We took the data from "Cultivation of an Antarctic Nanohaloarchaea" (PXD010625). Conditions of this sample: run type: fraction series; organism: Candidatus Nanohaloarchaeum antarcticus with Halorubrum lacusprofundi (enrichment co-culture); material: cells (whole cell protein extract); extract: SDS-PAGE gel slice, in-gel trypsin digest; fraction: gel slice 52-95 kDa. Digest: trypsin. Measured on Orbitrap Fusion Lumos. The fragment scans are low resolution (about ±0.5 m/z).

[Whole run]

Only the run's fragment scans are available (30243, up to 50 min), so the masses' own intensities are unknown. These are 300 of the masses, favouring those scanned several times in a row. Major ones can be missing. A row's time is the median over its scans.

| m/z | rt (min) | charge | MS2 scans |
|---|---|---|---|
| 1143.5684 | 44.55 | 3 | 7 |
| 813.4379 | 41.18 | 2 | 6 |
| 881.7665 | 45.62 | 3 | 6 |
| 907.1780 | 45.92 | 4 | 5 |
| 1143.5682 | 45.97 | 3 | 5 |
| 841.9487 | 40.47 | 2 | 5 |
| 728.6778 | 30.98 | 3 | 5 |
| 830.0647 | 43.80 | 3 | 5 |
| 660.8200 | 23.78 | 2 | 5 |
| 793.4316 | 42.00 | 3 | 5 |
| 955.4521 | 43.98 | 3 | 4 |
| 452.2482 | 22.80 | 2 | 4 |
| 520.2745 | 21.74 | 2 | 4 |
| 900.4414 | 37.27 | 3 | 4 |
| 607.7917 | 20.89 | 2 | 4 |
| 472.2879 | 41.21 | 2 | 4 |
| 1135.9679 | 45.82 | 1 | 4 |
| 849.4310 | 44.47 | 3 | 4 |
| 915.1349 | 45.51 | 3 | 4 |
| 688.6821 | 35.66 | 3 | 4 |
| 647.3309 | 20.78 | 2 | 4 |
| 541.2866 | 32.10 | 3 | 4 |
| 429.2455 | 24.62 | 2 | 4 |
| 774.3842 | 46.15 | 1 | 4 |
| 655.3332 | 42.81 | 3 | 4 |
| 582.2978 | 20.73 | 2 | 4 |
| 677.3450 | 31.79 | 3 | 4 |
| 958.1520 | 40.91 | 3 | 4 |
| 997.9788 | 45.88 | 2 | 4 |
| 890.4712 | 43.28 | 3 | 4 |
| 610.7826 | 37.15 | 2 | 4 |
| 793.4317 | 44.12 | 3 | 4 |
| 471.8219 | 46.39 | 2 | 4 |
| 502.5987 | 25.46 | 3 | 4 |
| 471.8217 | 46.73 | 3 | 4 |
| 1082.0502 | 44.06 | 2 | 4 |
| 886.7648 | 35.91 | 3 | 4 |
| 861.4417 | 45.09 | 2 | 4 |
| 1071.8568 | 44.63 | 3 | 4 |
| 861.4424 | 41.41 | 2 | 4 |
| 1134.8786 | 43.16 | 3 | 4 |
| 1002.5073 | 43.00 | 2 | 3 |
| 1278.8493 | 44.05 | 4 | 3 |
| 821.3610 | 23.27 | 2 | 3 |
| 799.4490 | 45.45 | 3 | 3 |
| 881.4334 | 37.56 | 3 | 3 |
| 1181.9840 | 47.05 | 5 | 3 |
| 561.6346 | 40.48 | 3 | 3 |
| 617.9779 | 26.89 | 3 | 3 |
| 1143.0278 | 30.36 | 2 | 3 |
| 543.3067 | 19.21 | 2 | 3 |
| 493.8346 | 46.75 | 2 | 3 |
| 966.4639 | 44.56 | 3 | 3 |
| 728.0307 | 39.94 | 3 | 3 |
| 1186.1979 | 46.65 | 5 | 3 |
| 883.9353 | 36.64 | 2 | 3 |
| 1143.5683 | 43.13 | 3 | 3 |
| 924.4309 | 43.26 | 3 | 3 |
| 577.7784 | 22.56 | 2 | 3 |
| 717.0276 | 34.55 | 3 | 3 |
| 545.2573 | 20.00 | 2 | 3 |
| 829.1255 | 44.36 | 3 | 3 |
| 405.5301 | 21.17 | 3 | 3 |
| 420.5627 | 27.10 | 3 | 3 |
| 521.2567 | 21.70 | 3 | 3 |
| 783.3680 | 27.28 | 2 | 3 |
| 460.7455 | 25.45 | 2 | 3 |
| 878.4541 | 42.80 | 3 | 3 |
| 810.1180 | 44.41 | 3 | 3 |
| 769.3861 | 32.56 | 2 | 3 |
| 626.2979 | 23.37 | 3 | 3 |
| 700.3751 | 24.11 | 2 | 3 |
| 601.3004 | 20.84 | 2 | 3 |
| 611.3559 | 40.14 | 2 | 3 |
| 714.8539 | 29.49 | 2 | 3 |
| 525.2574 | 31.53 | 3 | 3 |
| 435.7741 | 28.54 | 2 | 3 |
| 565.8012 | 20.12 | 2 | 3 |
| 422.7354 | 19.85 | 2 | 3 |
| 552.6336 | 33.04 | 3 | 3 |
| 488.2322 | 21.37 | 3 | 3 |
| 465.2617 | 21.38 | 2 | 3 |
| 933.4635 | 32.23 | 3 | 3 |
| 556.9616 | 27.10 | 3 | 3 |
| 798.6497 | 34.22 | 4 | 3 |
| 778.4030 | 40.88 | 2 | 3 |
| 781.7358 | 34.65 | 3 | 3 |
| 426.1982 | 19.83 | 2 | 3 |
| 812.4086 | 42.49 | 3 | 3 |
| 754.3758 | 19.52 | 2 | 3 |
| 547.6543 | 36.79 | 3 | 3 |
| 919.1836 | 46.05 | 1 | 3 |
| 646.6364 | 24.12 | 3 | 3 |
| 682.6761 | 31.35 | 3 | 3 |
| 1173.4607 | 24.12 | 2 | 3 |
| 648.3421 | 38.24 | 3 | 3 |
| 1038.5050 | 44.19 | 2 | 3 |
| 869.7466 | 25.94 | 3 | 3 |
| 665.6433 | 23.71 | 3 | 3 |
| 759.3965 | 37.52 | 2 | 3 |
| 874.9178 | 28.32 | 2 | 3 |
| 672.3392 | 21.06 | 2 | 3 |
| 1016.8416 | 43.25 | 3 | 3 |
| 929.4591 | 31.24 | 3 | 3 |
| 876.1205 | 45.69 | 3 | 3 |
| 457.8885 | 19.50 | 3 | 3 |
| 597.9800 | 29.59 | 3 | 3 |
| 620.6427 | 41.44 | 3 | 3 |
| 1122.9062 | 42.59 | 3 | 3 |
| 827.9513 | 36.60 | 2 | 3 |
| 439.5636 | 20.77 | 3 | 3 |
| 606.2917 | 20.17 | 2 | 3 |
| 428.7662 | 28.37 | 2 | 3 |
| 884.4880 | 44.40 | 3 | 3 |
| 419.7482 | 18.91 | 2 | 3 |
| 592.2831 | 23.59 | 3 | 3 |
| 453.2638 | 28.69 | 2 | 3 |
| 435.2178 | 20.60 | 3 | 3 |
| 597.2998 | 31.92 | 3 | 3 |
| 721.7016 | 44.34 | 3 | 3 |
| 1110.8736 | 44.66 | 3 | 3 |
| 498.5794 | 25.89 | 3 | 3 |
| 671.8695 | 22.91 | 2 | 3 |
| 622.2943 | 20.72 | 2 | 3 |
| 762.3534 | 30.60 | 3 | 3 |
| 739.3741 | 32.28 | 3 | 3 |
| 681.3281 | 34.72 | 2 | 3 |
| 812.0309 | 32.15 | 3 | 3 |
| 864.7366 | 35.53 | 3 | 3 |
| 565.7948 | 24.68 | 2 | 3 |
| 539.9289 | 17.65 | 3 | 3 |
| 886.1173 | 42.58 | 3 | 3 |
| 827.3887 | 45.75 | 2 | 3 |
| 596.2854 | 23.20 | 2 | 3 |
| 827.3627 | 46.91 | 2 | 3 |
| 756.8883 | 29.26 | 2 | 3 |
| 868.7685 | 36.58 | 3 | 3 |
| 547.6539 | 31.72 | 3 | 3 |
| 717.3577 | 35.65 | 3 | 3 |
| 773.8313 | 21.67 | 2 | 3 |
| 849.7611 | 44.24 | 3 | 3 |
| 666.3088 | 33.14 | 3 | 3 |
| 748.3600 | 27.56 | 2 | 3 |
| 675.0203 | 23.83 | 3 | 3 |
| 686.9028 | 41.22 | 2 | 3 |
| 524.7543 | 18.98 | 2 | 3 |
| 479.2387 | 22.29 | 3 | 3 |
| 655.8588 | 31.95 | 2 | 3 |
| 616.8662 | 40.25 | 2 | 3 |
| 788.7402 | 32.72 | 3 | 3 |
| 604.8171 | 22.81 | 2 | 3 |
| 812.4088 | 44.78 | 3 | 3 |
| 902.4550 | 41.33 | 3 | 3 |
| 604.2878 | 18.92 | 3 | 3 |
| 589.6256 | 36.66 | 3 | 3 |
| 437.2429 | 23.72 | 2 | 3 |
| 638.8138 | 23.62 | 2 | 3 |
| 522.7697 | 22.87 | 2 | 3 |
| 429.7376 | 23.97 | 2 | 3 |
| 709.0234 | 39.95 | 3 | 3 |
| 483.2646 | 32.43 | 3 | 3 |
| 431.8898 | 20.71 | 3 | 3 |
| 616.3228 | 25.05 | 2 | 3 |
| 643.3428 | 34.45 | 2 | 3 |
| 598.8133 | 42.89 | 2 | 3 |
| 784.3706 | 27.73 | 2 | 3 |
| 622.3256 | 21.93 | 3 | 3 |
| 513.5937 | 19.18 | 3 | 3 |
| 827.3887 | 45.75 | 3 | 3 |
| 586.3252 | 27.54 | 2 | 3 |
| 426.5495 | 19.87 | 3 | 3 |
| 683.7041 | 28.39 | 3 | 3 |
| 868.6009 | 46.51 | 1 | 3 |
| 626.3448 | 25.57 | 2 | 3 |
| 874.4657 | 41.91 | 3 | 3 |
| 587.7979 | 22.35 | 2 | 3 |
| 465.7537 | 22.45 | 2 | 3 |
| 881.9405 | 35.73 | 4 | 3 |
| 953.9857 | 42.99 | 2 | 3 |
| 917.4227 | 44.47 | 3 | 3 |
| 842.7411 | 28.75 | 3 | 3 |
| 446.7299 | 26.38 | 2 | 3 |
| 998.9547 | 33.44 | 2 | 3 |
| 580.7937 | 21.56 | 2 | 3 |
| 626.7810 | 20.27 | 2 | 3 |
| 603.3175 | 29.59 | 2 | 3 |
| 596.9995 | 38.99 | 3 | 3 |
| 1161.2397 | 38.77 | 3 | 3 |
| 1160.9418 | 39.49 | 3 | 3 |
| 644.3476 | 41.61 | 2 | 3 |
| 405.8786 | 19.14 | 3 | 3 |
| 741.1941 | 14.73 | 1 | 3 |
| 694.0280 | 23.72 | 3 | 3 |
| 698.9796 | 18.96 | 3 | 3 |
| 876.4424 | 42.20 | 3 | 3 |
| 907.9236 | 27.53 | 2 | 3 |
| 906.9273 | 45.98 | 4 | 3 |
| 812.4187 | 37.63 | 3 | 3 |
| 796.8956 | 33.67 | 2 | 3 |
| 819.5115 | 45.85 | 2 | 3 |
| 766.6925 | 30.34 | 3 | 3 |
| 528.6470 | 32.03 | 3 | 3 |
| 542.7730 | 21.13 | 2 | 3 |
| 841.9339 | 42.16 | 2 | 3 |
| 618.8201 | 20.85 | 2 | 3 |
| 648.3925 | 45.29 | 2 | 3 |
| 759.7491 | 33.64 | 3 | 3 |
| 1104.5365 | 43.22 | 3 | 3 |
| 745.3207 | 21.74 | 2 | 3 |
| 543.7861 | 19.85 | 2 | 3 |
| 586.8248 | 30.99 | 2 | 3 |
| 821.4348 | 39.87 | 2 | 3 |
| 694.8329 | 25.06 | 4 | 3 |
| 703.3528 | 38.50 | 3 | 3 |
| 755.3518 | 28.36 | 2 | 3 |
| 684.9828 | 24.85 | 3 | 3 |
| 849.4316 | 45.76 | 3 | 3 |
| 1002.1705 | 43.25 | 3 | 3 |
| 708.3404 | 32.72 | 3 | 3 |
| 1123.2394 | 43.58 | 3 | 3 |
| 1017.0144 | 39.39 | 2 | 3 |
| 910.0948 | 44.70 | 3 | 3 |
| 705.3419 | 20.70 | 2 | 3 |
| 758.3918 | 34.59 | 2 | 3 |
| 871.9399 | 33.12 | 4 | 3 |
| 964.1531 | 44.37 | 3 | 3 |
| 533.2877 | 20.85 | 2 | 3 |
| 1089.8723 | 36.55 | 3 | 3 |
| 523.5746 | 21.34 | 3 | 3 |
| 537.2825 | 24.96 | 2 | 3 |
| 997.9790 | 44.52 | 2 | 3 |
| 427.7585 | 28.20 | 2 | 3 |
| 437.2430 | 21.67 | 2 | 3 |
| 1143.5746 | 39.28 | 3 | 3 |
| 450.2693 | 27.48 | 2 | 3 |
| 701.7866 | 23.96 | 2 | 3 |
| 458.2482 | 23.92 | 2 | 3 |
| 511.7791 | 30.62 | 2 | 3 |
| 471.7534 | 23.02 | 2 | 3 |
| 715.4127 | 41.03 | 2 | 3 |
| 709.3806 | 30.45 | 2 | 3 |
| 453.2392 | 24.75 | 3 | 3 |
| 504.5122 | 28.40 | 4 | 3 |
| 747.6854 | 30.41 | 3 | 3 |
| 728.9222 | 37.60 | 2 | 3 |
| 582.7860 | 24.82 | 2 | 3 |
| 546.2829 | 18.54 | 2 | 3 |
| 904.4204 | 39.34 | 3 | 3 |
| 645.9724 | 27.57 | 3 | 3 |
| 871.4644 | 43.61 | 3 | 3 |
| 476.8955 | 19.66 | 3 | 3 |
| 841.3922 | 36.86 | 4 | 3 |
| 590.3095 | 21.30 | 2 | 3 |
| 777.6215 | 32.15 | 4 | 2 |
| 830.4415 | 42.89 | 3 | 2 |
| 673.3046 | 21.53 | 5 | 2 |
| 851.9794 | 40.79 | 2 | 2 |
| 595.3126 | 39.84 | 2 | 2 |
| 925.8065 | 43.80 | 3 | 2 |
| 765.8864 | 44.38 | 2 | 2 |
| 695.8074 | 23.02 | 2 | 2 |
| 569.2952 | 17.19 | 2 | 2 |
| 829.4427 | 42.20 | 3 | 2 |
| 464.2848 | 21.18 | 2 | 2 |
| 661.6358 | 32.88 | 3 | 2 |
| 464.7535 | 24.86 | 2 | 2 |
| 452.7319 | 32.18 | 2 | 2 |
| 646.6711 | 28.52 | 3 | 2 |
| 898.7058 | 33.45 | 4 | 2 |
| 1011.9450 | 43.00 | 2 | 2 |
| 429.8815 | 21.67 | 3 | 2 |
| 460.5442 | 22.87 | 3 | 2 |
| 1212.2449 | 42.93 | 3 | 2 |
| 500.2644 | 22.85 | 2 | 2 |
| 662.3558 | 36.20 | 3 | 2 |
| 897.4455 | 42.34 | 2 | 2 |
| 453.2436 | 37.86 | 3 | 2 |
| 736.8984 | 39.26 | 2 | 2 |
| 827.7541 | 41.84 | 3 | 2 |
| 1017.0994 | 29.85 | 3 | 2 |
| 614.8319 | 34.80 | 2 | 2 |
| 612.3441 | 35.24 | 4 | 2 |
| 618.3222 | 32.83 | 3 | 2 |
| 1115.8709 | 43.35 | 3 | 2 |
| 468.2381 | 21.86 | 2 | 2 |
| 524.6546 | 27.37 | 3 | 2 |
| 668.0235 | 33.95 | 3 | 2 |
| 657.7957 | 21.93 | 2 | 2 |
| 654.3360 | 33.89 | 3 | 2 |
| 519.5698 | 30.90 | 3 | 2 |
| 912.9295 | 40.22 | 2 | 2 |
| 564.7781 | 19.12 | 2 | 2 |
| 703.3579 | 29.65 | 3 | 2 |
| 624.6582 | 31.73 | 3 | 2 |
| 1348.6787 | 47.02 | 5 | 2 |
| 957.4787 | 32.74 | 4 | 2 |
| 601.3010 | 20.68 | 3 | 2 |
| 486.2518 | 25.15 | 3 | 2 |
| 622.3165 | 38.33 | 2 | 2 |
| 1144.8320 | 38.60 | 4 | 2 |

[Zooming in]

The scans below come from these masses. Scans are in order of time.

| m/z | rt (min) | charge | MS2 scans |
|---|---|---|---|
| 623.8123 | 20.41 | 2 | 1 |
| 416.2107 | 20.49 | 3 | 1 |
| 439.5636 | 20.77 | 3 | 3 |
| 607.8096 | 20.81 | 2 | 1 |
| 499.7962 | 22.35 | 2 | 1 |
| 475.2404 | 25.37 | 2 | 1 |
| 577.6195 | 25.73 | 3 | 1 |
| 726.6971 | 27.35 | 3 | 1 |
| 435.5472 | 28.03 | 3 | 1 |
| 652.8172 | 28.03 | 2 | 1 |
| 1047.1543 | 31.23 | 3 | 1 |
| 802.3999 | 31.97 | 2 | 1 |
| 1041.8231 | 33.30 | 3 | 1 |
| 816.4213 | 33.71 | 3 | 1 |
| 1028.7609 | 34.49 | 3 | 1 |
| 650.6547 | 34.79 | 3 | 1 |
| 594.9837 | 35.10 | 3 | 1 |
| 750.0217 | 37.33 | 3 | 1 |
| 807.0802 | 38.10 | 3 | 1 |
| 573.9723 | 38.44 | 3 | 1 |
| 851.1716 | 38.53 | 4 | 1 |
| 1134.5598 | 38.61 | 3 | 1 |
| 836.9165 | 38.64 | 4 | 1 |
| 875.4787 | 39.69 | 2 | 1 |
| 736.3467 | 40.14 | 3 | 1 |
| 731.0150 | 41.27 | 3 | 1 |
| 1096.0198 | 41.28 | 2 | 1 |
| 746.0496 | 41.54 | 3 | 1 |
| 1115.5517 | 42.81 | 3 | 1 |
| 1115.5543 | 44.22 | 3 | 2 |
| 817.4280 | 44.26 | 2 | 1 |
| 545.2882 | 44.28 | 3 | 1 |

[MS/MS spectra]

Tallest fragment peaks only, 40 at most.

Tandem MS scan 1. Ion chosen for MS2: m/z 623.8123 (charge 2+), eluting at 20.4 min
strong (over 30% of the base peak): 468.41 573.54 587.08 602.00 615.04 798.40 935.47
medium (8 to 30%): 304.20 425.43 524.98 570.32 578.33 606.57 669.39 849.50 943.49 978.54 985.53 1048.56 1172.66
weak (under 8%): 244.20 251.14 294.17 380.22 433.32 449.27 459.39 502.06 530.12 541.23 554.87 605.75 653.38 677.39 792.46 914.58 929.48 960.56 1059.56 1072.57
Annotated peaks:
m/z 304.20: y2 +ER
m/z 433.32: y3 +E
m/z 570.32: y4 +H
m/z 669.39: y5 +V
m/z 798.40: y6 +E
m/z 935.47: y7 +H
m/z 468.41: y7++
m/z 1048.56: y8 +L
m/z 524.98: y8++
m/z 573.54: y9++ +P
m/z 449.27: b4
m/z 578.33: b5 +E
m/z 677.39: b6 +V
m/z 943.49: b8 +HE
m/z 1072.57: b9 +E
m/z 459.39: y7-H2O++
m/z 294.17: b3-H2O
m/z 615.04: parent-H2O++
Best match: TPLHEVHEER, probability 99%

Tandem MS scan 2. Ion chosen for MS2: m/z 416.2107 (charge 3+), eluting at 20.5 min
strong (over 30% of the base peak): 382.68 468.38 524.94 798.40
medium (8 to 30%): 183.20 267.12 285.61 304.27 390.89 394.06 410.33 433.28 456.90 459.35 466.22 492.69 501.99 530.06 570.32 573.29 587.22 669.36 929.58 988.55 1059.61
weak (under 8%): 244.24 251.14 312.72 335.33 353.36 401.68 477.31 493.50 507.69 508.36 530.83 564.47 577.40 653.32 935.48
Same neutral mass as scan 1, at another charge and at about the same time. Shared peaks include scan 1's y3, y4, y5, y6, y7, y7++, y8++ and y9++.
Annotated peaks:
m/z 304.27: y2 +ER
m/z 433.28: y3 +E
m/z 570.32: y4 +H
m/z 285.61: y4++
m/z 669.36: y5 +V
m/z 335.33: y5++
m/z 798.40: y6 +E
m/z 267.12: y6+++
m/z 935.48: y7 +H
m/z 468.38: y7++
m/z 312.72: y7+++
m/z 524.94: y8++ +L
m/z 573.29: y9++ +P
m/z 382.68: y9+++
m/z 390.89: y6-H2O++
m/z 459.35: y7-H2O++
m/z 564.47: y9-H2O++
m/z 410.33: parent-H2O+++
Best match: TPLHEVHEER, probability 99%

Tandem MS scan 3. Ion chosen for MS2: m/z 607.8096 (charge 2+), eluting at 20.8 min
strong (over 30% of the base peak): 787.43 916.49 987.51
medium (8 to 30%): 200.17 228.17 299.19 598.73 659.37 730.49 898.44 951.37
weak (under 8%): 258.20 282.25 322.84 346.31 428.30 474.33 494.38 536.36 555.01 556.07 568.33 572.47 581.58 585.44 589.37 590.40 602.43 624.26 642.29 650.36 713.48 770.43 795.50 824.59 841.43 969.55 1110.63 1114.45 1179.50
Annotated peaks:
m/z 346.31: y3 +AQK
m/z 474.33: y4 +Q
m/z 602.43: y5 +Q
m/z 659.37: y6 +G
m/z 730.49: y7 +A
m/z 787.43: y8 +G
m/z 916.49: y9 +E
m/z 987.51: y10 +A
m/z 494.38: y10++
m/z 228.17: b2 +NL
m/z 299.19: b3 +A
m/z 428.30: b4 +E
m/z 258.20: y2-NH3
m/z 642.29: y6-NH3
m/z 770.43: y8-NH3
m/z 898.44: y9-H2O
m/z 969.55: y10-H2O
m/z 282.25: b3-NH3
m/z 200.17: a2
m/z 841.43: a9
m/z 598.73: parent-H2O++
Best match: NLAEGAGQQAQK, probability 99%

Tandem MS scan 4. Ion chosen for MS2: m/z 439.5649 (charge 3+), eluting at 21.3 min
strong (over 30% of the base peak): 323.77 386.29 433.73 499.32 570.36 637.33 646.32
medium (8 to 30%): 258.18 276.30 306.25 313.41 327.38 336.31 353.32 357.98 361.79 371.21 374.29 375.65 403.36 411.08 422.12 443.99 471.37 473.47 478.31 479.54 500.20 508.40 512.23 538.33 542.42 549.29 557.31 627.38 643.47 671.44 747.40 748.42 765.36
Annotated peaks:
m/z 276.30: y2 +EK
m/z 478.31: y4 +SD
m/z 549.29: y5 +A
m/z 646.32: y6 +P
m/z 323.77: y6++
m/z 747.40: y7 +T
m/z 258.18: b2 +RT
m/z 386.29: b3 +Q
m/z 499.32: b4 +L
m/z 570.36: b5 +A
m/z 671.44: b6 +T
m/z 336.31: b6++
m/z 327.38: b6-H2O++
m/z 471.37: a4
m/z 542.42: a5
m/z 374.29: y7++ or y3-NH3
m/z 433.73: parent-H2O+++
m/z 500.20: b4 iso1
m/z 748.42: y7 iso1
Best match: RTQLATPASDEK, probability 99%

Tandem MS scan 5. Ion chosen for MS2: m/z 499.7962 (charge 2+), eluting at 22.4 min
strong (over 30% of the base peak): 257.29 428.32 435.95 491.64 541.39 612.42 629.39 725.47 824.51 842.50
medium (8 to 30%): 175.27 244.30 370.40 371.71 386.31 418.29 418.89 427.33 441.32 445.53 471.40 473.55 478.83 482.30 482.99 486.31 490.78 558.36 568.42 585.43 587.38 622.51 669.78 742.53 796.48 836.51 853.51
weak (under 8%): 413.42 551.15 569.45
Annotated peaks:
m/z 175.27: y1 +R
m/z 445.53: y3 +NR
m/z 558.36: y4 +I
m/z 629.39: y5 +A
m/z 742.53: y6 +I
m/z 371.71: y6++
m/z 435.95: y7++ +Q
m/z 471.40: y8++ +A
m/z 257.29: b3 +GAQ
m/z 370.40: b4 +I
m/z 441.32: b5 +A
m/z 824.51: b8 +INR
m/z 427.33: y3-H2O
m/z 853.51: y7-NH3
m/z 490.78: parent-H2O++
Best match: GAQIAINRR, probability 99%

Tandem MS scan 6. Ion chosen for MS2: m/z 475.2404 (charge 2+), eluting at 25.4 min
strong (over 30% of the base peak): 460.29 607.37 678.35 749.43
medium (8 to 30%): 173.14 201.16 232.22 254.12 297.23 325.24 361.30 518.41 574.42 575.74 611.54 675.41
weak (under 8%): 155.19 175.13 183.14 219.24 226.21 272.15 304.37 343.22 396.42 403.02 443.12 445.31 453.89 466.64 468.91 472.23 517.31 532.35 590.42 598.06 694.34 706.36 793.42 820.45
Annotated peaks:
m/z 175.13: y1 +R
m/z 232.22: y2 +G
m/z 361.30: y3 +E
m/z 460.29: y4 +V
m/z 607.37: y5 +F
m/z 304.37: y5++
m/z 678.35: y6 +A
m/z 749.43: y7 +A
m/z 820.45: y8 +A
m/z 201.16: b2 +EA
m/z 272.15: b3 +A
m/z 590.42: y5-NH3
m/z 183.14: b2-H2O
m/z 254.12: b3-H2O
m/z 325.24: b4-H2O
m/z 472.23: b5-H2O
m/z 173.14: a2
Best match: EAAAFVEGR, probability 99%

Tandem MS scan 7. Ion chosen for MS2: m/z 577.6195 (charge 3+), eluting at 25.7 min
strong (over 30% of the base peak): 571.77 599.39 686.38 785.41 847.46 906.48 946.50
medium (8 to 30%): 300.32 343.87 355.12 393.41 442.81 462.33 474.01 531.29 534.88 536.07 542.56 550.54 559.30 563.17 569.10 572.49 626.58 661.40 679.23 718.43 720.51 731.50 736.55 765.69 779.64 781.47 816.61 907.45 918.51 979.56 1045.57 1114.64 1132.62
Annotated peaks:
m/z 462.33: y4
m/z 599.39: y5 +H
m/z 300.32: y5++
m/z 686.38: y6 +S
m/z 343.87: y6++
m/z 785.41: y7 +V
m/z 393.41: y7++
m/z 442.81: y8++ +V
m/z 536.07: y10++ +GE
m/z 731.50: y13++ +FED
m/z 661.40: b5
m/z 718.43: b6 +G
m/z 847.46: b7 +E
m/z 946.50: b8 +V
m/z 474.01: b8++
m/z 1045.57: b9 +V
m/z 1132.62: b10 +S
m/z 679.23: b12++ +HS
m/z 1114.64: b10-H2O
m/z 626.58: b11-H2O++
m/z 571.77: parent-H2O+++
Best match: LRFEDGEVVSHSAER, probability 99%

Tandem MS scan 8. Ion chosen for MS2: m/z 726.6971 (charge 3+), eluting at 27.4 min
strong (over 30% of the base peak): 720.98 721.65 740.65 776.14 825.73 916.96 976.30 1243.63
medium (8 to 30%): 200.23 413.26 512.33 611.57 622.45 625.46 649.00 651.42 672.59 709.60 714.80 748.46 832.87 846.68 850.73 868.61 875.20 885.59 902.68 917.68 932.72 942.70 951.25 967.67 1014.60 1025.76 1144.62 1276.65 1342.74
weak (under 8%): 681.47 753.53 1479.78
Annotated peaks:
m/z 748.46: y7
m/z 885.59: y8 +H
m/z 1014.60: y9 +E
m/z 1243.63: y11 +TQ
m/z 622.45: y11++
m/z 1342.74: y12 +V
m/z 1479.78: y13 +H
m/z 740.65: y13++
m/z 776.14: y14++ +A
m/z 825.73: y15++ +V
m/z 875.20: y16++ +V
m/z 932.72: y17++ +D
m/z 976.30: y18++ +S
m/z 651.42: y18+++
m/z 1025.76: y19++ +V
m/z 413.26: b4-NH3
m/z 512.33: b5-NH3
m/z 681.47: b7-H2O
m/z 1276.65: b12-NH3
m/z 850.73: b16-H2O++
m/z 951.25: b18-H2O++
m/z 200.23: a2
m/z 720.98: parent-H2O+++
Best match: QVSDVVAHVTQEHSEASNIK, probability 99%

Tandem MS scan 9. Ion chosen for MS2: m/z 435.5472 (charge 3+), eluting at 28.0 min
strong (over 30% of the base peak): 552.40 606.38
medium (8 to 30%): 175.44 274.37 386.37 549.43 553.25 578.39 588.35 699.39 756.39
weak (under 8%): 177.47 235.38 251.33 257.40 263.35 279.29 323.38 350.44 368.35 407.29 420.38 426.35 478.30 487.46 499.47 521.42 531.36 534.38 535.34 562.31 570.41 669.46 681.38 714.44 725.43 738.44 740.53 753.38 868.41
Annotated peaks:
m/z 175.44: y1 +R
m/z 274.37: y2 +V
m/z 552.40: y4 +DY
m/z 699.39: y5 +F
m/z 350.44: y5++
m/z 756.39: y6 +G
m/z 386.37: b4
m/z 549.43: b5 +Y
m/z 606.38: b6 +G
m/z 753.38: b7 +F
m/z 868.41: b8 +D
m/z 420.38: y3-NH3
m/z 534.38: y4-H2O
m/z 531.36: b5-H2O
m/z 588.35: b6-H2O
m/z 553.25: y4 iso1
Best match: KAGEYGFDYVR, probability 99%

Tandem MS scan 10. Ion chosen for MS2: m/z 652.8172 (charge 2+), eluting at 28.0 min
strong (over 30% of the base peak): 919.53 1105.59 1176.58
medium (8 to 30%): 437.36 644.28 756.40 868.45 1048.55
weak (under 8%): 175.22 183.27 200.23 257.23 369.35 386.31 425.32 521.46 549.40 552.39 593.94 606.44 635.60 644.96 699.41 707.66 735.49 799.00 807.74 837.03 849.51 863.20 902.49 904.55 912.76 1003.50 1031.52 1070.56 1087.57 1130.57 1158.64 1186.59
The same neutral mass as scan 9, in a different charge state and at about the same time. Recurring here: that scan's b4, b5, b6, b8, y1, y4, y5 and y6.
Annotated peaks:
m/z 175.22: y1 +R
m/z 437.36: y3 +YV
m/z 552.39: y4 +D
m/z 699.41: y5 +F
m/z 756.40: y6 +G
m/z 919.53: y7 +Y
m/z 1048.55: y8 +E
m/z 1105.59: y9 +G
m/z 1176.58: y10 +A
m/z 200.23: b2 +KA
m/z 386.31: b4 +GE
m/z 549.40: b5 +Y
m/z 606.44: b6 +G
m/z 868.45: b8 +FD
m/z 1130.57: b10 +YV
m/z 902.49: y7-NH3
m/z 1087.57: y9-H2O
m/z 1158.64: y10-H2O
m/z 183.27: b2-NH3
m/z 369.35: b4-NH3
m/z 735.49: b7-H2O
m/z 521.46: a5
Best match: KAGEYGFDYVR, probability 99%

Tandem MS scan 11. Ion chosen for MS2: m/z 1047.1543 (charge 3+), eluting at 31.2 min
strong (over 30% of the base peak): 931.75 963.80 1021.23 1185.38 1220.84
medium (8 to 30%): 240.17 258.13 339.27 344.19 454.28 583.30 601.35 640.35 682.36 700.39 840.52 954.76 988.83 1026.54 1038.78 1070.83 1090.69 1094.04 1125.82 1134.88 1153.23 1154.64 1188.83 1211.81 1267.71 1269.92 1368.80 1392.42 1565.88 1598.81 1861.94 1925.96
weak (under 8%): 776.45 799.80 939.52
Annotated peaks:
m/z 640.35: y6
m/z 840.52: y8 +AE
m/z 939.52: y9 +V
m/z 1026.54: y10 +S
m/z 1154.64: y11 +K
m/z 1267.71: y12 +L
m/z 1368.80: y13 +T
m/z 1598.81: y15 +TE
m/z 799.80: y15++
m/z 1925.96: y18 +PDD
m/z 963.80: y18++
m/z 1021.23: y19++ +D
m/z 1070.83: y20++ +V
m/z 1134.88: y21++ +Q
m/z 1185.38: y22++ +T
m/z 1220.84: y23++ +A
m/z 1269.92: y24++ +V
m/z 1392.42: y26++ +DE
m/z 258.13: b2 +EQ
m/z 601.35: b5 +VDE
m/z 700.39: b6 +V
m/z 954.76: y18-H2O++
m/z 1125.82: y21-H2O++
m/z 1211.81: y23-H2O++
m/z 240.17: b2-H2O
m/z 339.27: b3-H2O
m/z 454.28: b4-H2O
m/z 583.30: b5-H2O
m/z 682.36: b6-H2O
Best match: EQVDEVATQVDPDDTETLKSVAETSM[Oxidation]TGK, probability 99%

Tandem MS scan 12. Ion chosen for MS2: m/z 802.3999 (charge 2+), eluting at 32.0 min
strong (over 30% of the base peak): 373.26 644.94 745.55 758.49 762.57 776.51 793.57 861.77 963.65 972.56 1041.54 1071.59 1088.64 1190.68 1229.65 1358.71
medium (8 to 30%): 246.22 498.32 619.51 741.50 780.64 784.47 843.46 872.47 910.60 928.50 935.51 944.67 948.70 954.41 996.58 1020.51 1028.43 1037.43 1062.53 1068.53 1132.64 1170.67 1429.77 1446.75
Annotated peaks:
m/z 246.22: y2 +AR
m/z 745.55: y6
m/z 1088.64: y9 +VED
m/z 644.94: y11++ +TV
m/z 1229.65: b11
m/z 1358.71: b12 +E
m/z 1429.77: b13 +A
m/z 843.46: y7-NH3
m/z 1071.59: y9-NH3
m/z 1170.67: y10-NH3
m/z 498.32: b5-H2O
m/z 793.57: parent-H2O++
Best match: SLDTVVEDVRDEAR, probability 99%

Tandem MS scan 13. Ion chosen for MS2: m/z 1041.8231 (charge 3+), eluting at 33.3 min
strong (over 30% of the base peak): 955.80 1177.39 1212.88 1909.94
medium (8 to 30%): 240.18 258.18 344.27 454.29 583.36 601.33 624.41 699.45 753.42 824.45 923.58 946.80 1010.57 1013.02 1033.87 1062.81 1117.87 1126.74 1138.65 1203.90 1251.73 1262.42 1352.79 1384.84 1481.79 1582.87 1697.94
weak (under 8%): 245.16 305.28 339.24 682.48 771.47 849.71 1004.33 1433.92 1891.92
Against scan 11, this peptide measures about 15.99 Da lighter. The peaks in common include scan 11's b2 and b5. Moved by the same mass: that scan's y6 to 624.41, y8 to 824.45, y9 to 923.58, y10 to 1010.57, y11 to 1138.65.
Annotated peaks:
m/z 305.28: y3 +TGK
m/z 624.41: y6 +TSM
m/z 753.42: y7 +E
m/z 824.45: y8 +A
m/z 923.58: y9 +V
m/z 1010.57: y10 +S
m/z 1138.65: y11 +K
m/z 1251.73: y12 +L
m/z 1352.79: y13 +T
m/z 1481.79: y14 +E
m/z 1582.87: y15 +T
m/z 1697.94: y16 +D
m/z 849.71: y16++
m/z 1909.94: y18 +PD
m/z 955.80: y18++
m/z 1013.02: y19++ +D
m/z 1062.81: y20++ +V
m/z 1126.74: y21++ +Q
m/z 1177.39: y22++ +T
m/z 1212.88: y23++ +A
m/z 1262.42: y24++ +V
m/z 1433.92: y27++ +VDE
m/z 258.18: b2 +EQ
m/z 601.33: b5 +VDE
m/z 1891.92: y18-H2O
m/z 946.80: y18-H2O++
m/z 1117.87: y21-H2O++
m/z 1203.90: y23-H2O++
m/z 240.18: b2-H2O
m/z 339.24: b3-H2O
m/z 454.29: b4-H2O
m/z 583.36: b5-H2O
m/z 682.48: b6-H2O
Best match: EQVDEVATQVDPDDTETLKSVAETSMTGK, probability 99%

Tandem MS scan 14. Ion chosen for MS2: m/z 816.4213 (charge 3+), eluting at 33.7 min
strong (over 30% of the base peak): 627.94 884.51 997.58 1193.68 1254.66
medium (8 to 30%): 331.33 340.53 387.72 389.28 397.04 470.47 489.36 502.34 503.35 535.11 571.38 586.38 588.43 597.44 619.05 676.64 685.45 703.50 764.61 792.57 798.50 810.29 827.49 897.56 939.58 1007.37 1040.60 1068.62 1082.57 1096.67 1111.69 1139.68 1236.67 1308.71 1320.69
Annotated peaks:
m/z 827.49: y7
m/z 884.51: y8 +G
m/z 997.58: y9 +I
m/z 1096.67: y10 +V
m/z 1193.68: y11 +P
m/z 597.44: y11++
m/z 1308.71: y12 +D
m/z 340.53: b6++
m/z 792.57: b7 +L
m/z 397.04: b7++
m/z 939.58: b8 +F
m/z 470.47: b8++
m/z 1068.62: b9 +E
m/z 1139.68: b10 +A
m/z 1254.66: b11 +D
m/z 627.94: b11++
m/z 676.64: b12++ +P
m/z 1236.67: b11-H2O
m/z 619.05: b11-H2O++
m/z 1111.69: a10
m/z 535.11: b9++ or b15-H2O+++
m/z 764.61: y21+++ or a7
Best match: RGHQVTLFEADPVIGGQFNYAK, probability 90%

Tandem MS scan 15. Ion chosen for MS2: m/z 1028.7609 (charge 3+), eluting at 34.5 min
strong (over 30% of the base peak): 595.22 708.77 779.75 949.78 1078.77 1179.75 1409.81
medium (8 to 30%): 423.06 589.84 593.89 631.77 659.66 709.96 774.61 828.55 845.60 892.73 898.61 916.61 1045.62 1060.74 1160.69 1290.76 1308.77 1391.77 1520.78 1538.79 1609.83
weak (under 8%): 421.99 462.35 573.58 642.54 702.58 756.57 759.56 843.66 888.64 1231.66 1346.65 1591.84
Annotated peaks:
m/z 708.77: y6
m/z 779.75: y7 +A
m/z 892.73: y8 +L
m/z 949.78: y9 +G
m/z 1078.77: y10 +E
m/z 1179.75: y11 +T
m/z 1308.77: y12 +E
m/z 1409.81: y13 +T
m/z 1538.79: y14 +E
m/z 1609.83: y15 +A
m/z 659.66: b6
m/z 774.61: b7 +D
m/z 845.60: b8 +A
m/z 916.61: b9 +A
m/z 1045.62: b10 +E
m/z 1160.69: b11 +D
m/z 1231.66: b12 +A
m/z 1346.65: b13 +D
m/z 1060.74: y10-H2O
m/z 1290.76: y12-H2O
m/z 1391.77: y13-H2O
m/z 1591.84: y15-H2O
m/z 642.54: b6-NH3
m/z 756.57: b7-H2O
m/z 828.55: b8-NH3
m/z 898.61: b9-H2O
m/z 888.64: a9
m/z 709.96: y6 iso1
Best match: SDQEQADAAEDADEAETETEGLADGDFVR, probability 99%

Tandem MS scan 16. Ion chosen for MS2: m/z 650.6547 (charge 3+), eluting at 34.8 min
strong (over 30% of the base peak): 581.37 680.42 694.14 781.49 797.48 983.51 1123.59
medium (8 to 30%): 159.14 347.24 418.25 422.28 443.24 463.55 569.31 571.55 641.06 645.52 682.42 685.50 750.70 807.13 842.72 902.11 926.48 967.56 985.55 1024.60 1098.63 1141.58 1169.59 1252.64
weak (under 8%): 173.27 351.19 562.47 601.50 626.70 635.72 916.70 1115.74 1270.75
Annotated peaks:
m/z 347.24: y3 +TAR
m/z 418.25: y4 +A
m/z 581.37: y5 +Y
m/z 680.42: y6 +V
m/z 781.49: y7 +T
m/z 967.56: y8 +W
m/z 1024.60: y9 +G
m/z 351.19: b4
m/z 422.28: b5 +A
m/z 569.31: b6 +F
m/z 682.42: b7 +L
m/z 797.48: b8 +D
m/z 926.48: b9 +E
m/z 463.55: b9++
m/z 983.51: b10 +G
m/z 1169.59: b11 +W
m/z 1270.75: b12 +T
m/z 635.72: b12++
m/z 685.50: b13++ +V
m/z 1252.64: b12-H2O
m/z 159.14: immonium W
Best match: AAAHAFLDEGWTVYATAR, probability 99%

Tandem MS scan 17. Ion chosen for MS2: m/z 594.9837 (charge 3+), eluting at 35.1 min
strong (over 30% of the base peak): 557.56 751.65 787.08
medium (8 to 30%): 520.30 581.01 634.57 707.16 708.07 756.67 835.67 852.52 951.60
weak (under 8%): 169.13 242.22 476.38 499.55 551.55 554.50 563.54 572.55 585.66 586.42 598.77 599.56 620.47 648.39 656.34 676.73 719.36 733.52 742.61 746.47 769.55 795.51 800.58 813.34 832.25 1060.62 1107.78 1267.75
Annotated peaks: no ion series assigned
Best match: no reliable match

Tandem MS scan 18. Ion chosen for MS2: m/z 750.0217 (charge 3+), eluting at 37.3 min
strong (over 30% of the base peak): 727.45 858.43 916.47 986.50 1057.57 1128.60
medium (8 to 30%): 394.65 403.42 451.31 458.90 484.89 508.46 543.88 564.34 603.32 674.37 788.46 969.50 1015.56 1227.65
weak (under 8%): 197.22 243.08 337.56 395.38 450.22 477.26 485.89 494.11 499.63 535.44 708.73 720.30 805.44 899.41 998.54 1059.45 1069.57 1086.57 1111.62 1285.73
Annotated peaks:
m/z 451.31: y3 +FER
m/z 564.34: y4 +L
m/z 727.45: y5 +Y
m/z 858.43: y6 +M
m/z 986.50: y7 +Q
m/z 1057.57: y8 +A
m/z 1128.60: y9 +A
m/z 1227.65: y10 +V
m/z 916.47: y16++
m/z 899.41: b16++
m/z 969.50: y7-NH3
m/z 1111.62: y9-NH3
Best match: IM[Carbamidomethyl]DGSFANQVAAQMYLFER, probability 25%; IMD[Carbamidomethyl]GSFANQVAAQMYLFER, probability 20%; [Carbamidomethyl]-IMDGSFANQVAAQMYLFER, probability 15%; other, probability 40%
Positional isomers that this scan does not fully resolve.

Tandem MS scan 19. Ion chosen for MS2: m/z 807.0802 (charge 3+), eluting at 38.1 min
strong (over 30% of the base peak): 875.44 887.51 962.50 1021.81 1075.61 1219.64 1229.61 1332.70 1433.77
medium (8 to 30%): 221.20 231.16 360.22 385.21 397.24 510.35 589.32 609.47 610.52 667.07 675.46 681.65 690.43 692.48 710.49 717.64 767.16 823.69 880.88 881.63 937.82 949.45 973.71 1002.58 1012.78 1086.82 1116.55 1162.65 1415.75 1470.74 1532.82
Annotated peaks:
m/z 589.32: y5
m/z 690.43: y6 +T
m/z 875.44: y8 +GQ
m/z 962.50: y9 +S
m/z 1075.61: y10 +L
m/z 1162.65: y11 +S
m/z 1219.64: y12 +G
m/z 610.52: y12++
m/z 1332.70: y13 +L
m/z 667.07: y13++
m/z 1433.77: y14 +T
m/z 717.64: y14++
m/z 1532.82: y15 +V
m/z 767.16: y15++
m/z 823.69: y16++ +L
m/z 880.88: y17++ +D
m/z 937.82: y18++ +I
m/z 1021.81: y20++ +PA
m/z 681.65: y20+++
m/z 887.51: b8
m/z 1415.75: y14-H2O
m/z 231.16: b2-H2O
m/z 360.22: b3-H2O
m/z 221.20: a2
m/z 1012.78: y20-H2O++ or b20++
Best match: FTEPAIDLVTLGSLSGQTGHYGR, probability 99%

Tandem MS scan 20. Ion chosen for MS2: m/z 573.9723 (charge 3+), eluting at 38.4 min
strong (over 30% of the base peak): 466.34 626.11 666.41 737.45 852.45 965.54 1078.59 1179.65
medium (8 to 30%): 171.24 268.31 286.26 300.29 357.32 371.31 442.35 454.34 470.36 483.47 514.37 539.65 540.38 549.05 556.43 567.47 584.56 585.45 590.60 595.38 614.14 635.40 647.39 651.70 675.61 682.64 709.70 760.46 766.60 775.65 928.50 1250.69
Annotated peaks:
m/z 466.34: y4
m/z 595.38: y5 +E
m/z 666.41: y6 +A
m/z 737.45: y7 +A
m/z 852.45: y8 +D
m/z 965.54: y9 +L
m/z 1078.59: y10 +L
m/z 1179.65: y11 +T
m/z 590.60: y11++
m/z 1250.69: y12 +A
m/z 626.11: y12++
m/z 682.64: y13++ +L
m/z 775.65: y15++ +DA
m/z 171.24: b2 +VA
m/z 286.26: b3 +D
m/z 357.32: b4 +A
m/z 470.36: b5 +L
m/z 766.60: y15-H2O++
m/z 442.35: a5
m/z 483.47: y9++ or b10-H2O++
Best match: VADALATLLDAAEPHGR, probability 99%

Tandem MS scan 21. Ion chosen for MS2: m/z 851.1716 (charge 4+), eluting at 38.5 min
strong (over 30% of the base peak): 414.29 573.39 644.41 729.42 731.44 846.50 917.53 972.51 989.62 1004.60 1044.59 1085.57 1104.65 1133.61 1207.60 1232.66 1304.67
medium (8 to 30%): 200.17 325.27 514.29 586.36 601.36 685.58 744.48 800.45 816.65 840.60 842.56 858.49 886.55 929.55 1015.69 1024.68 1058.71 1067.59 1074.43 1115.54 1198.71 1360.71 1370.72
Annotated peaks:
m/z 573.39: y4
m/z 644.41: y5 +A
m/z 731.44: y6 +S
m/z 846.50: y7 +D
m/z 917.53: y8 +A
m/z 1004.60: y9 +S
m/z 1133.61: y10 +E
m/z 1232.66: y11 +V
m/z 1360.71: y12 +Q
m/z 200.17: b2 +AQ
m/z 744.48: b8
m/z 972.51: b10 +LD
m/z 1198.71: b12 +II
m/z 1370.72: b14 +DG
m/z 1115.54: y10-H2O
m/z 1067.59: b11-H2O
m/z 1085.57: b11 or b22++
Best match: AQSLASGELDIIDGLGAQSSQQVESADSAE[Carbamidomethyl]LVR, probability 70%; other, probability 30%

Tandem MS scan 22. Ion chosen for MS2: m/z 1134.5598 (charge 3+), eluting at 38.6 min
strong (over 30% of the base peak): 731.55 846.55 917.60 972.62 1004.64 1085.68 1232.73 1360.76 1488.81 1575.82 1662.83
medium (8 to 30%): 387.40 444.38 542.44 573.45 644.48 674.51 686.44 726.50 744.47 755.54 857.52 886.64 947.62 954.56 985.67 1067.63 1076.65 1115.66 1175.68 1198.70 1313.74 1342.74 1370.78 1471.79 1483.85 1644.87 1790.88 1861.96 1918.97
Annotated peaks:
m/z 387.40: y3 +LVR
m/z 573.45: y4 +E[Carbamidomethyl]
m/z 644.48: y5 +A
m/z 731.55: y6 +S
m/z 846.55: y7 +D
m/z 917.60: y8 +A
m/z 1004.64: y9 +S
m/z 1232.73: y11 +VE
m/z 1360.76: y12 +Q
m/z 1488.81: y13 +Q
m/z 1575.82: y14 +S
m/z 1662.83: y15 +S
m/z 1790.88: y16 +Q
m/z 1861.96: y17 +A
m/z 1918.97: y18 +G
m/z 744.47: b8
m/z 857.52: b9 +L
m/z 972.62: b10 +D
m/z 1198.70: b12 +II
m/z 1313.74: b13 +D
m/z 1370.78: b14 +G
m/z 1483.85: b15 +L
m/z 1115.66: y10-H2O
m/z 1471.79: y13-NH3
m/z 1644.87: y15-H2O
m/z 726.50: b8-H2O
m/z 954.56: b10-H2O
m/z 1067.63: b11-H2O
m/z 1076.65: b22-H2O++
m/z 1085.68: b11 or b22++
m/z 1342.74: y12-H2O or a14
Best match: AQSLASGELDIIDGLGAQSSQQVESADSAE[Carbamidomethyl]LVR, probability 65%; AQSLASGELDIIDGLGAQSSQQVESAD[Carbamidomethyl]SAELVR, probability 5%; other, probability 30%
Positional isomers that this scan does not fully resolve.

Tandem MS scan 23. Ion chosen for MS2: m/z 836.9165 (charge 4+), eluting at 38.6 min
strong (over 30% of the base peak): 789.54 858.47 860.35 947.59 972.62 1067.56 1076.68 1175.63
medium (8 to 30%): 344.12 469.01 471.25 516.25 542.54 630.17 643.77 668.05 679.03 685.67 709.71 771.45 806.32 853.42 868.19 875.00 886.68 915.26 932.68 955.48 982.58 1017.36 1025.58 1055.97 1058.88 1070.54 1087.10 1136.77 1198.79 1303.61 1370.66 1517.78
Annotated peaks:
m/z 516.25: y4
m/z 789.54: y7 +DSA
m/z 860.35: y8 +A
m/z 947.59: y9 +S
m/z 1076.68: y10 +E
m/z 1175.63: y11 +V
m/z 1303.61: y12 +Q
m/z 471.25: b5
m/z 972.62: b10
m/z 1198.79: b12 +II
m/z 1370.66: b14 +DG
m/z 806.32: b17++ +LGA
m/z 858.47: y16-H2O++
m/z 955.48: b10-NH3
m/z 1067.56: b11-H2O
Best match: AQSLASGELDIIDGLGAQSSQQVESADSAELVR, probability 90%

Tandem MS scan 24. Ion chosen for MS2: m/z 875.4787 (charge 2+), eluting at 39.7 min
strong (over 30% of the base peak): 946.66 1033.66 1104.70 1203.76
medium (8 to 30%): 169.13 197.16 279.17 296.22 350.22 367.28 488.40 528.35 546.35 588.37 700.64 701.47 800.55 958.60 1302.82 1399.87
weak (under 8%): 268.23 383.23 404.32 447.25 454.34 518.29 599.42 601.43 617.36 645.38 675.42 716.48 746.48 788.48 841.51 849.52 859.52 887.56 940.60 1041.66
Annotated peaks:
m/z 488.40: y4
m/z 601.43: y5 +I
m/z 849.52: y7 +FT
m/z 946.66: y8 +P
m/z 1033.66: y9 +S
m/z 1302.82: y12 +IVG
m/z 1399.87: y13 +P
m/z 700.64: y13++
m/z 279.17: b2 +YD
m/z 350.22: b3 +A
m/z 447.25: b4 +P
m/z 716.48: b7 +IVG
Best match: YDAPIVGSPFTIELVK via the M+1 peak, probability 85%; YDAPVIGSPFTIELVK via the M+1 peak, probability 5%
These differ by one swap of neighbours.

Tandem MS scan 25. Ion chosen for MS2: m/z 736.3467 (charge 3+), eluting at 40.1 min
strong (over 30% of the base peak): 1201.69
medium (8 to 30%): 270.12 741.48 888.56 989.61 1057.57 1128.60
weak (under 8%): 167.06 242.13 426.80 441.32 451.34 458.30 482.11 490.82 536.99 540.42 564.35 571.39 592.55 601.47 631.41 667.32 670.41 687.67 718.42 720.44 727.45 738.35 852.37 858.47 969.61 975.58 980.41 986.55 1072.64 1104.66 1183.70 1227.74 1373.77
Annotated peaks:
m/z 451.34: y3 +FER
m/z 564.35: y4 +L
m/z 727.45: y5 +Y
m/z 858.47: y6 +M
m/z 986.55: y7 +Q
m/z 1057.57: y8 +A
m/z 1128.60: y9 +A
m/z 1227.74: y10 +V
m/z 667.32: b6
m/z 738.35: b7 +A
m/z 852.37: b8 +N
m/z 980.41: b9 +Q
m/z 490.82: b9++
m/z 540.42: b10++ +V
Best match: IM[Oxidation]DGSFANQVAAQMYLFER, probability 99%

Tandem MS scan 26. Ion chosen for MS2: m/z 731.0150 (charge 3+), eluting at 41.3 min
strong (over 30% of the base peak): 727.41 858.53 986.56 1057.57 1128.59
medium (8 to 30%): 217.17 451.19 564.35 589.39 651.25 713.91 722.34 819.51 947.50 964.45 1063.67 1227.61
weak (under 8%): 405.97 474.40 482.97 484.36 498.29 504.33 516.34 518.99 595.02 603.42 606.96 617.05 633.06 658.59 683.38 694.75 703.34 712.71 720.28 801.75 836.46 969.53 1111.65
Compared with scan 25, this peptide measures about 16.00 Da lighter. Recurring here: scan 25's y3, y4, y5, y6, y7, y8, y9 and y10. Moved by the same mass, divided by the ion's charge: that scan's b6 to 651.25, b7 to 722.34, b8 to 836.46, b9 to 964.45, b9++ to 482.97.
Annotated peaks:
m/z 451.19: y3 +FER
m/z 564.35: y4 +L
m/z 727.41: y5 +Y
m/z 858.53: y6 +M
m/z 986.56: y7 +Q
m/z 1057.57: y8 +A
m/z 1128.59: y9 +A
m/z 1227.61: y10 +V
m/z 504.33: b5
m/z 651.25: b6 +F
m/z 722.34: b7 +A
m/z 836.46: b8 +N
m/z 964.45: b9 +Q
m/z 482.97: b9++
m/z 1063.67: b10 +V
m/z 603.42: b12++ +AA
m/z 969.53: y7-NH3
m/z 1111.65: y9-NH3
m/z 819.51: b8-NH3
m/z 947.50: b9-NH3
m/z 658.59: b13-H2O++
m/z 217.17: a2
Best match: IMDGSFANQVAAQMYLFER, probability 99%

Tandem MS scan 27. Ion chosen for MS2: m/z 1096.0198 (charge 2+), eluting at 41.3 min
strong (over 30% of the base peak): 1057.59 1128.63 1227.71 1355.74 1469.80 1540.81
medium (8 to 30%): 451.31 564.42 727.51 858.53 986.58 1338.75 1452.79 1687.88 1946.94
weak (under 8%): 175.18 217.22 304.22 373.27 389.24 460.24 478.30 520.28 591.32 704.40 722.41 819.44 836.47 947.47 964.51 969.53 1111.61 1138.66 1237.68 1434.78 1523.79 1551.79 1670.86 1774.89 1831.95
Same neutral mass as scan 26, in a different charge state and at about the same time. The peaks in common include that scan's y3, y4, y5, y6, y7, y8, y9 and y10.
Annotated peaks:
m/z 175.18: y1 +R
m/z 304.22: y2 +E
m/z 451.31: y3 +F
m/z 564.42: y4 +L
m/z 727.51: y5 +Y
m/z 858.53: y6 +M
m/z 986.58: y7 +Q
m/z 1057.59: y8 +A
m/z 1128.63: y9 +A
m/z 1227.71: y10 +V
m/z 1355.74: y11 +Q
m/z 1469.80: y12 +N
m/z 1540.81: y13 +A
m/z 1687.88: y14 +F
m/z 1774.89: y15 +S
m/z 1831.95: y16 +G
m/z 1946.94: y17 +D
m/z 722.41: b7
m/z 836.47: b8 +N
m/z 964.51: b9 +Q
m/z 969.53: y7-NH3
m/z 1111.61: y9-NH3
m/z 1338.75: y11-NH3
m/z 1452.79: y12-NH3
m/z 1523.79: y13-NH3
m/z 1670.86: y14-NH3
m/z 704.40: b7-H2O
m/z 819.44: b8-NH3
m/z 947.47: b9-NH3
m/z 217.22: a2
m/z 389.24: a4
Best match: IMDGSFANQVAAQMYLFER, probability 99%

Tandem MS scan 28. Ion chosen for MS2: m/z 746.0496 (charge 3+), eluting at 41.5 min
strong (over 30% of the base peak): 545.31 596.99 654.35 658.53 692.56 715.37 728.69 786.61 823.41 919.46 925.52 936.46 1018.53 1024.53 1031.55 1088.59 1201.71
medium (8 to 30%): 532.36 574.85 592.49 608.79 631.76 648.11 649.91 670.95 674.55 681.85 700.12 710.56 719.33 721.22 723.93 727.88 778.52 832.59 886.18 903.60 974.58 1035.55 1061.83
Annotated peaks:
m/z 545.31: y5
m/z 658.53: y6 +L
m/z 715.37: y7 +G
m/z 786.61: y8 +A
m/z 974.58: y10 +GM
m/z 1031.55: y11 +G
m/z 1088.59: y12 +G
m/z 1201.71: y13 +L
m/z 823.41: b7
m/z 936.46: b8 +I
m/z 1035.55: b9 +V
m/z 574.85: b10++ +L
m/z 631.76: b12++ +GG
m/z 919.46: b8-NH3
m/z 1018.53: b9-NH3
m/z 886.18: b18-H2O++
Best match: TNTDYDLIVLGGGMAGLPVAMK, probability 99%

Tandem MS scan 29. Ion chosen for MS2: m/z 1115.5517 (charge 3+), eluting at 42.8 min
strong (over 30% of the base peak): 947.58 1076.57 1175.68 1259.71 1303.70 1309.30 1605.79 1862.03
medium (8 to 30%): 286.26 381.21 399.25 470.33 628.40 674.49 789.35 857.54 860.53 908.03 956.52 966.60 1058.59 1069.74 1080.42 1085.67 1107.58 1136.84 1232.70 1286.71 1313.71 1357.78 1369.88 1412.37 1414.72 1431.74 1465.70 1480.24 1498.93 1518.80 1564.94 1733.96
The same neutral mass as scan 23, at another charge, but 4 min later. The peaks in common include scan 23's y7, y8, y9, y10, y11 and y12.
Annotated peaks:
m/z 674.49: y6
m/z 789.35: y7 +D
m/z 860.53: y8 +A
m/z 947.58: y9 +S
m/z 1076.57: y10 +E
m/z 1175.68: y11 +V
m/z 1303.70: y12 +Q
m/z 1431.74: y13 +Q
m/z 1518.80: y14 +S
m/z 1605.79: y15 +S
m/z 1733.96: y16 +Q
m/z 1862.03: y18 +GA
m/z 857.54: b9
m/z 1313.71: b13
m/z 1058.59: y10-H2O
m/z 1286.71: y12-NH3
m/z 1414.72: y13-NH3
m/z 1085.67: b11 or b22++
Best match: AQSLASGELDIIDGLGAQSSQQVESADSAELVR, probability 90%

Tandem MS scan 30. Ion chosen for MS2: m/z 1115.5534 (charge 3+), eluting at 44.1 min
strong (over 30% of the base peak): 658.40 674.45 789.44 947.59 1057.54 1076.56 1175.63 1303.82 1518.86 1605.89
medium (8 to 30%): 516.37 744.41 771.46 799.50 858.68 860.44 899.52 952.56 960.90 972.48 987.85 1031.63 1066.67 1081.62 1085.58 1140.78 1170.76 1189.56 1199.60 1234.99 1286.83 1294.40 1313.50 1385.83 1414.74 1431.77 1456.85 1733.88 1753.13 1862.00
The same neutral mass as scan 23, at another charge, but 5 min later. Shared peaks include that scan's b10, y4, y7, y8, y9, y10, y11 and y12.
Annotated peaks:
m/z 516.37: y4
m/z 674.45: y6 +SA
m/z 789.44: y7 +D
m/z 860.44: y8 +A
m/z 947.59: y9 +S
m/z 1076.56: y10 +E
m/z 1175.63: y11 +V
m/z 1303.82: y12 +Q
m/z 1431.77: y13 +Q
m/z 1518.86: y14 +S
m/z 1605.89: y15 +S
m/z 1733.88: y16 +Q
m/z 1862.00: y18 +GA
m/z 987.85: y19++ +L
m/z 744.41: b8
m/z 972.48: b10 +LD
m/z 1199.60: b24++
m/z 1414.74: y13-NH3
m/z 858.68: y16-H2O++
m/z 1170.76: a12
m/z 1085.58: b11 or b22++
Best match: AQSLASGELDIIDGLGAQSSQQVESADSAELVR, probability 99%

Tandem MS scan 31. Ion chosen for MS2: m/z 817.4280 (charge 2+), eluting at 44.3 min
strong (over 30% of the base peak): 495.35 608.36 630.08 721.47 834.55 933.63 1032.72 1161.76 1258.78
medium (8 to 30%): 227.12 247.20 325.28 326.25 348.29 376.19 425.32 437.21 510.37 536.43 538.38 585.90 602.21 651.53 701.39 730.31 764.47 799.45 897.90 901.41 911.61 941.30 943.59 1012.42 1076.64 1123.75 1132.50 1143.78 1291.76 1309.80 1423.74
Annotated peaks:
m/z 348.29: y4
m/z 495.35: y5 +F
m/z 608.36: y6 +L
m/z 721.47: y7 +L
m/z 834.55: y8 +I
m/z 933.63: y9 +V
m/z 1032.72: y10 +V
m/z 1161.76: y11 +E
m/z 1258.78: y12 +P
m/z 630.08: y12++
m/z 247.20: b2 +MD
m/z 376.19: b3 +E
m/z 602.21: b5 +PE
m/z 701.39: b6 +V
m/z 1143.78: y11-H2O
Best match: MDEPEVVILLFGSGK, probability 99%

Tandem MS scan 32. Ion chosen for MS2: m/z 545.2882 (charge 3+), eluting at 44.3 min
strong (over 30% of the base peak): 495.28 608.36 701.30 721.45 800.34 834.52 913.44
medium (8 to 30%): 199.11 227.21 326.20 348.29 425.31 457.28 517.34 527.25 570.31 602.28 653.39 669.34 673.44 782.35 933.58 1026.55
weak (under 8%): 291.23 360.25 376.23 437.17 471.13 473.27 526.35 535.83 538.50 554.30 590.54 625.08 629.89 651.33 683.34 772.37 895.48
Same neutral mass as scan 31, in a different charge state and at about the same time. Recurring here: that scan's b6, y4, y5, y6, y7, y8, y9 and y12++.
Annotated peaks:
m/z 291.23: y3 +SGK
m/z 348.29: y4 +G
m/z 495.28: y5 +F
m/z 608.36: y6 +L
m/z 721.45: y7 +L
m/z 834.52: y8 +I
m/z 933.58: y9 +V
m/z 629.89: y12++ +PEV
m/z 376.23: b3 +MDE
m/z 473.27: b4 +P
m/z 602.28: b5 +E
m/z 701.30: b6 +V
m/z 800.34: b7 +V
m/z 913.44: b8 +I
m/z 457.28: b8++
m/z 1026.55: b9 +L
m/z 570.31: b10++ +L
m/z 683.34: b6-H2O
m/z 782.35: b7-H2O
m/z 895.48: b8-H2O
Best match: MDEPEVVILLFGSGK, probability 99%

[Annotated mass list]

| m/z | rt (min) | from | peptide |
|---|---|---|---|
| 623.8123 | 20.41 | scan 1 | TPLHEVHEER |
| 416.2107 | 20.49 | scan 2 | TPLHEVHEER |
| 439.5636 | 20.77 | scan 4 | RTQLATPASDEK |
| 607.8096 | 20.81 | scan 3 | NLAEGAGQQAQK |
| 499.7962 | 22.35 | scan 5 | GAQIAINRR |
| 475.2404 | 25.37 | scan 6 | EAAAFVEGR |
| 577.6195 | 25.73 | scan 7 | LRFEDGEVVSHSAER |
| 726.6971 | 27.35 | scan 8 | QVSDVVAHVTQEHSEASNIK |
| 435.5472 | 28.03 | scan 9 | KAGEYGFDYVR |
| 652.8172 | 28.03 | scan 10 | KAGEYGFDYVR |
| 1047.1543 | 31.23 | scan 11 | EQVDEVATQVDPDDTETLKSVAETSM[Oxidation]TGK |
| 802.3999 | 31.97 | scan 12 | SLDTVVEDVRDEAR |
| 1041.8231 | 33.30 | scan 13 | EQVDEVATQVDPDDTETLKSVAETSMTGK |
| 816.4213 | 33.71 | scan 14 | RGHQVTLFEADPVIGGQFNYAK |
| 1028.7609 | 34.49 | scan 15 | SDQEQADAAEDADEAETETEGLADGDFVR |
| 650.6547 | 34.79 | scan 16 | AAAHAFLDEGWTVYATAR |
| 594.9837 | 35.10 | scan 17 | not assigned |
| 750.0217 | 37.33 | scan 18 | IM[Carbamidomethyl]DGSFANQVAAQMYLFER (only a guess) |
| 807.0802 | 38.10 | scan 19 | FTEPAIDLVTLGSLSGQTGHYGR |
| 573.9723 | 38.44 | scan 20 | VADALATLLDAAEPHGR |
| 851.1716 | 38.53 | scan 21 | AQSLASGELDIIDGLGAQSSQQVESADSAE[Carbamidomethyl]LVR (uncertain) |
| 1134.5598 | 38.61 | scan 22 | AQSLASGELDIIDGLGAQSSQQVESADSAE[Carbamidomethyl]LVR (uncertain) |
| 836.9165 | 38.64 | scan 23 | AQSLASGELDIIDGLGAQSSQQVESADSAELVR |
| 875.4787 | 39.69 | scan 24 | YDAPIVGSPFTIELVK via the M+1 peak |
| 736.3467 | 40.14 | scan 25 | IM[Oxidation]DGSFANQVAAQMYLFER |
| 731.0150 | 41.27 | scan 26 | IMDGSFANQVAAQMYLFER |
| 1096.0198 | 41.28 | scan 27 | IMDGSFANQVAAQMYLFER |
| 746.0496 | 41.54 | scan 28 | TNTDYDLIVLGGGMAGLPVAMK |
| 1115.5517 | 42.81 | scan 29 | AQSLASGELDIIDGLGAQSSQQVESADSAELVR |
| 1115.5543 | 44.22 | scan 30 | AQSLASGELDIIDGLGAQSSQQVESADSAELVR |
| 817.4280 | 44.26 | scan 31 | MDEPEVVILLFGSGK |
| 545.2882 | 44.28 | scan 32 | MDEPEVVILLFGSGK |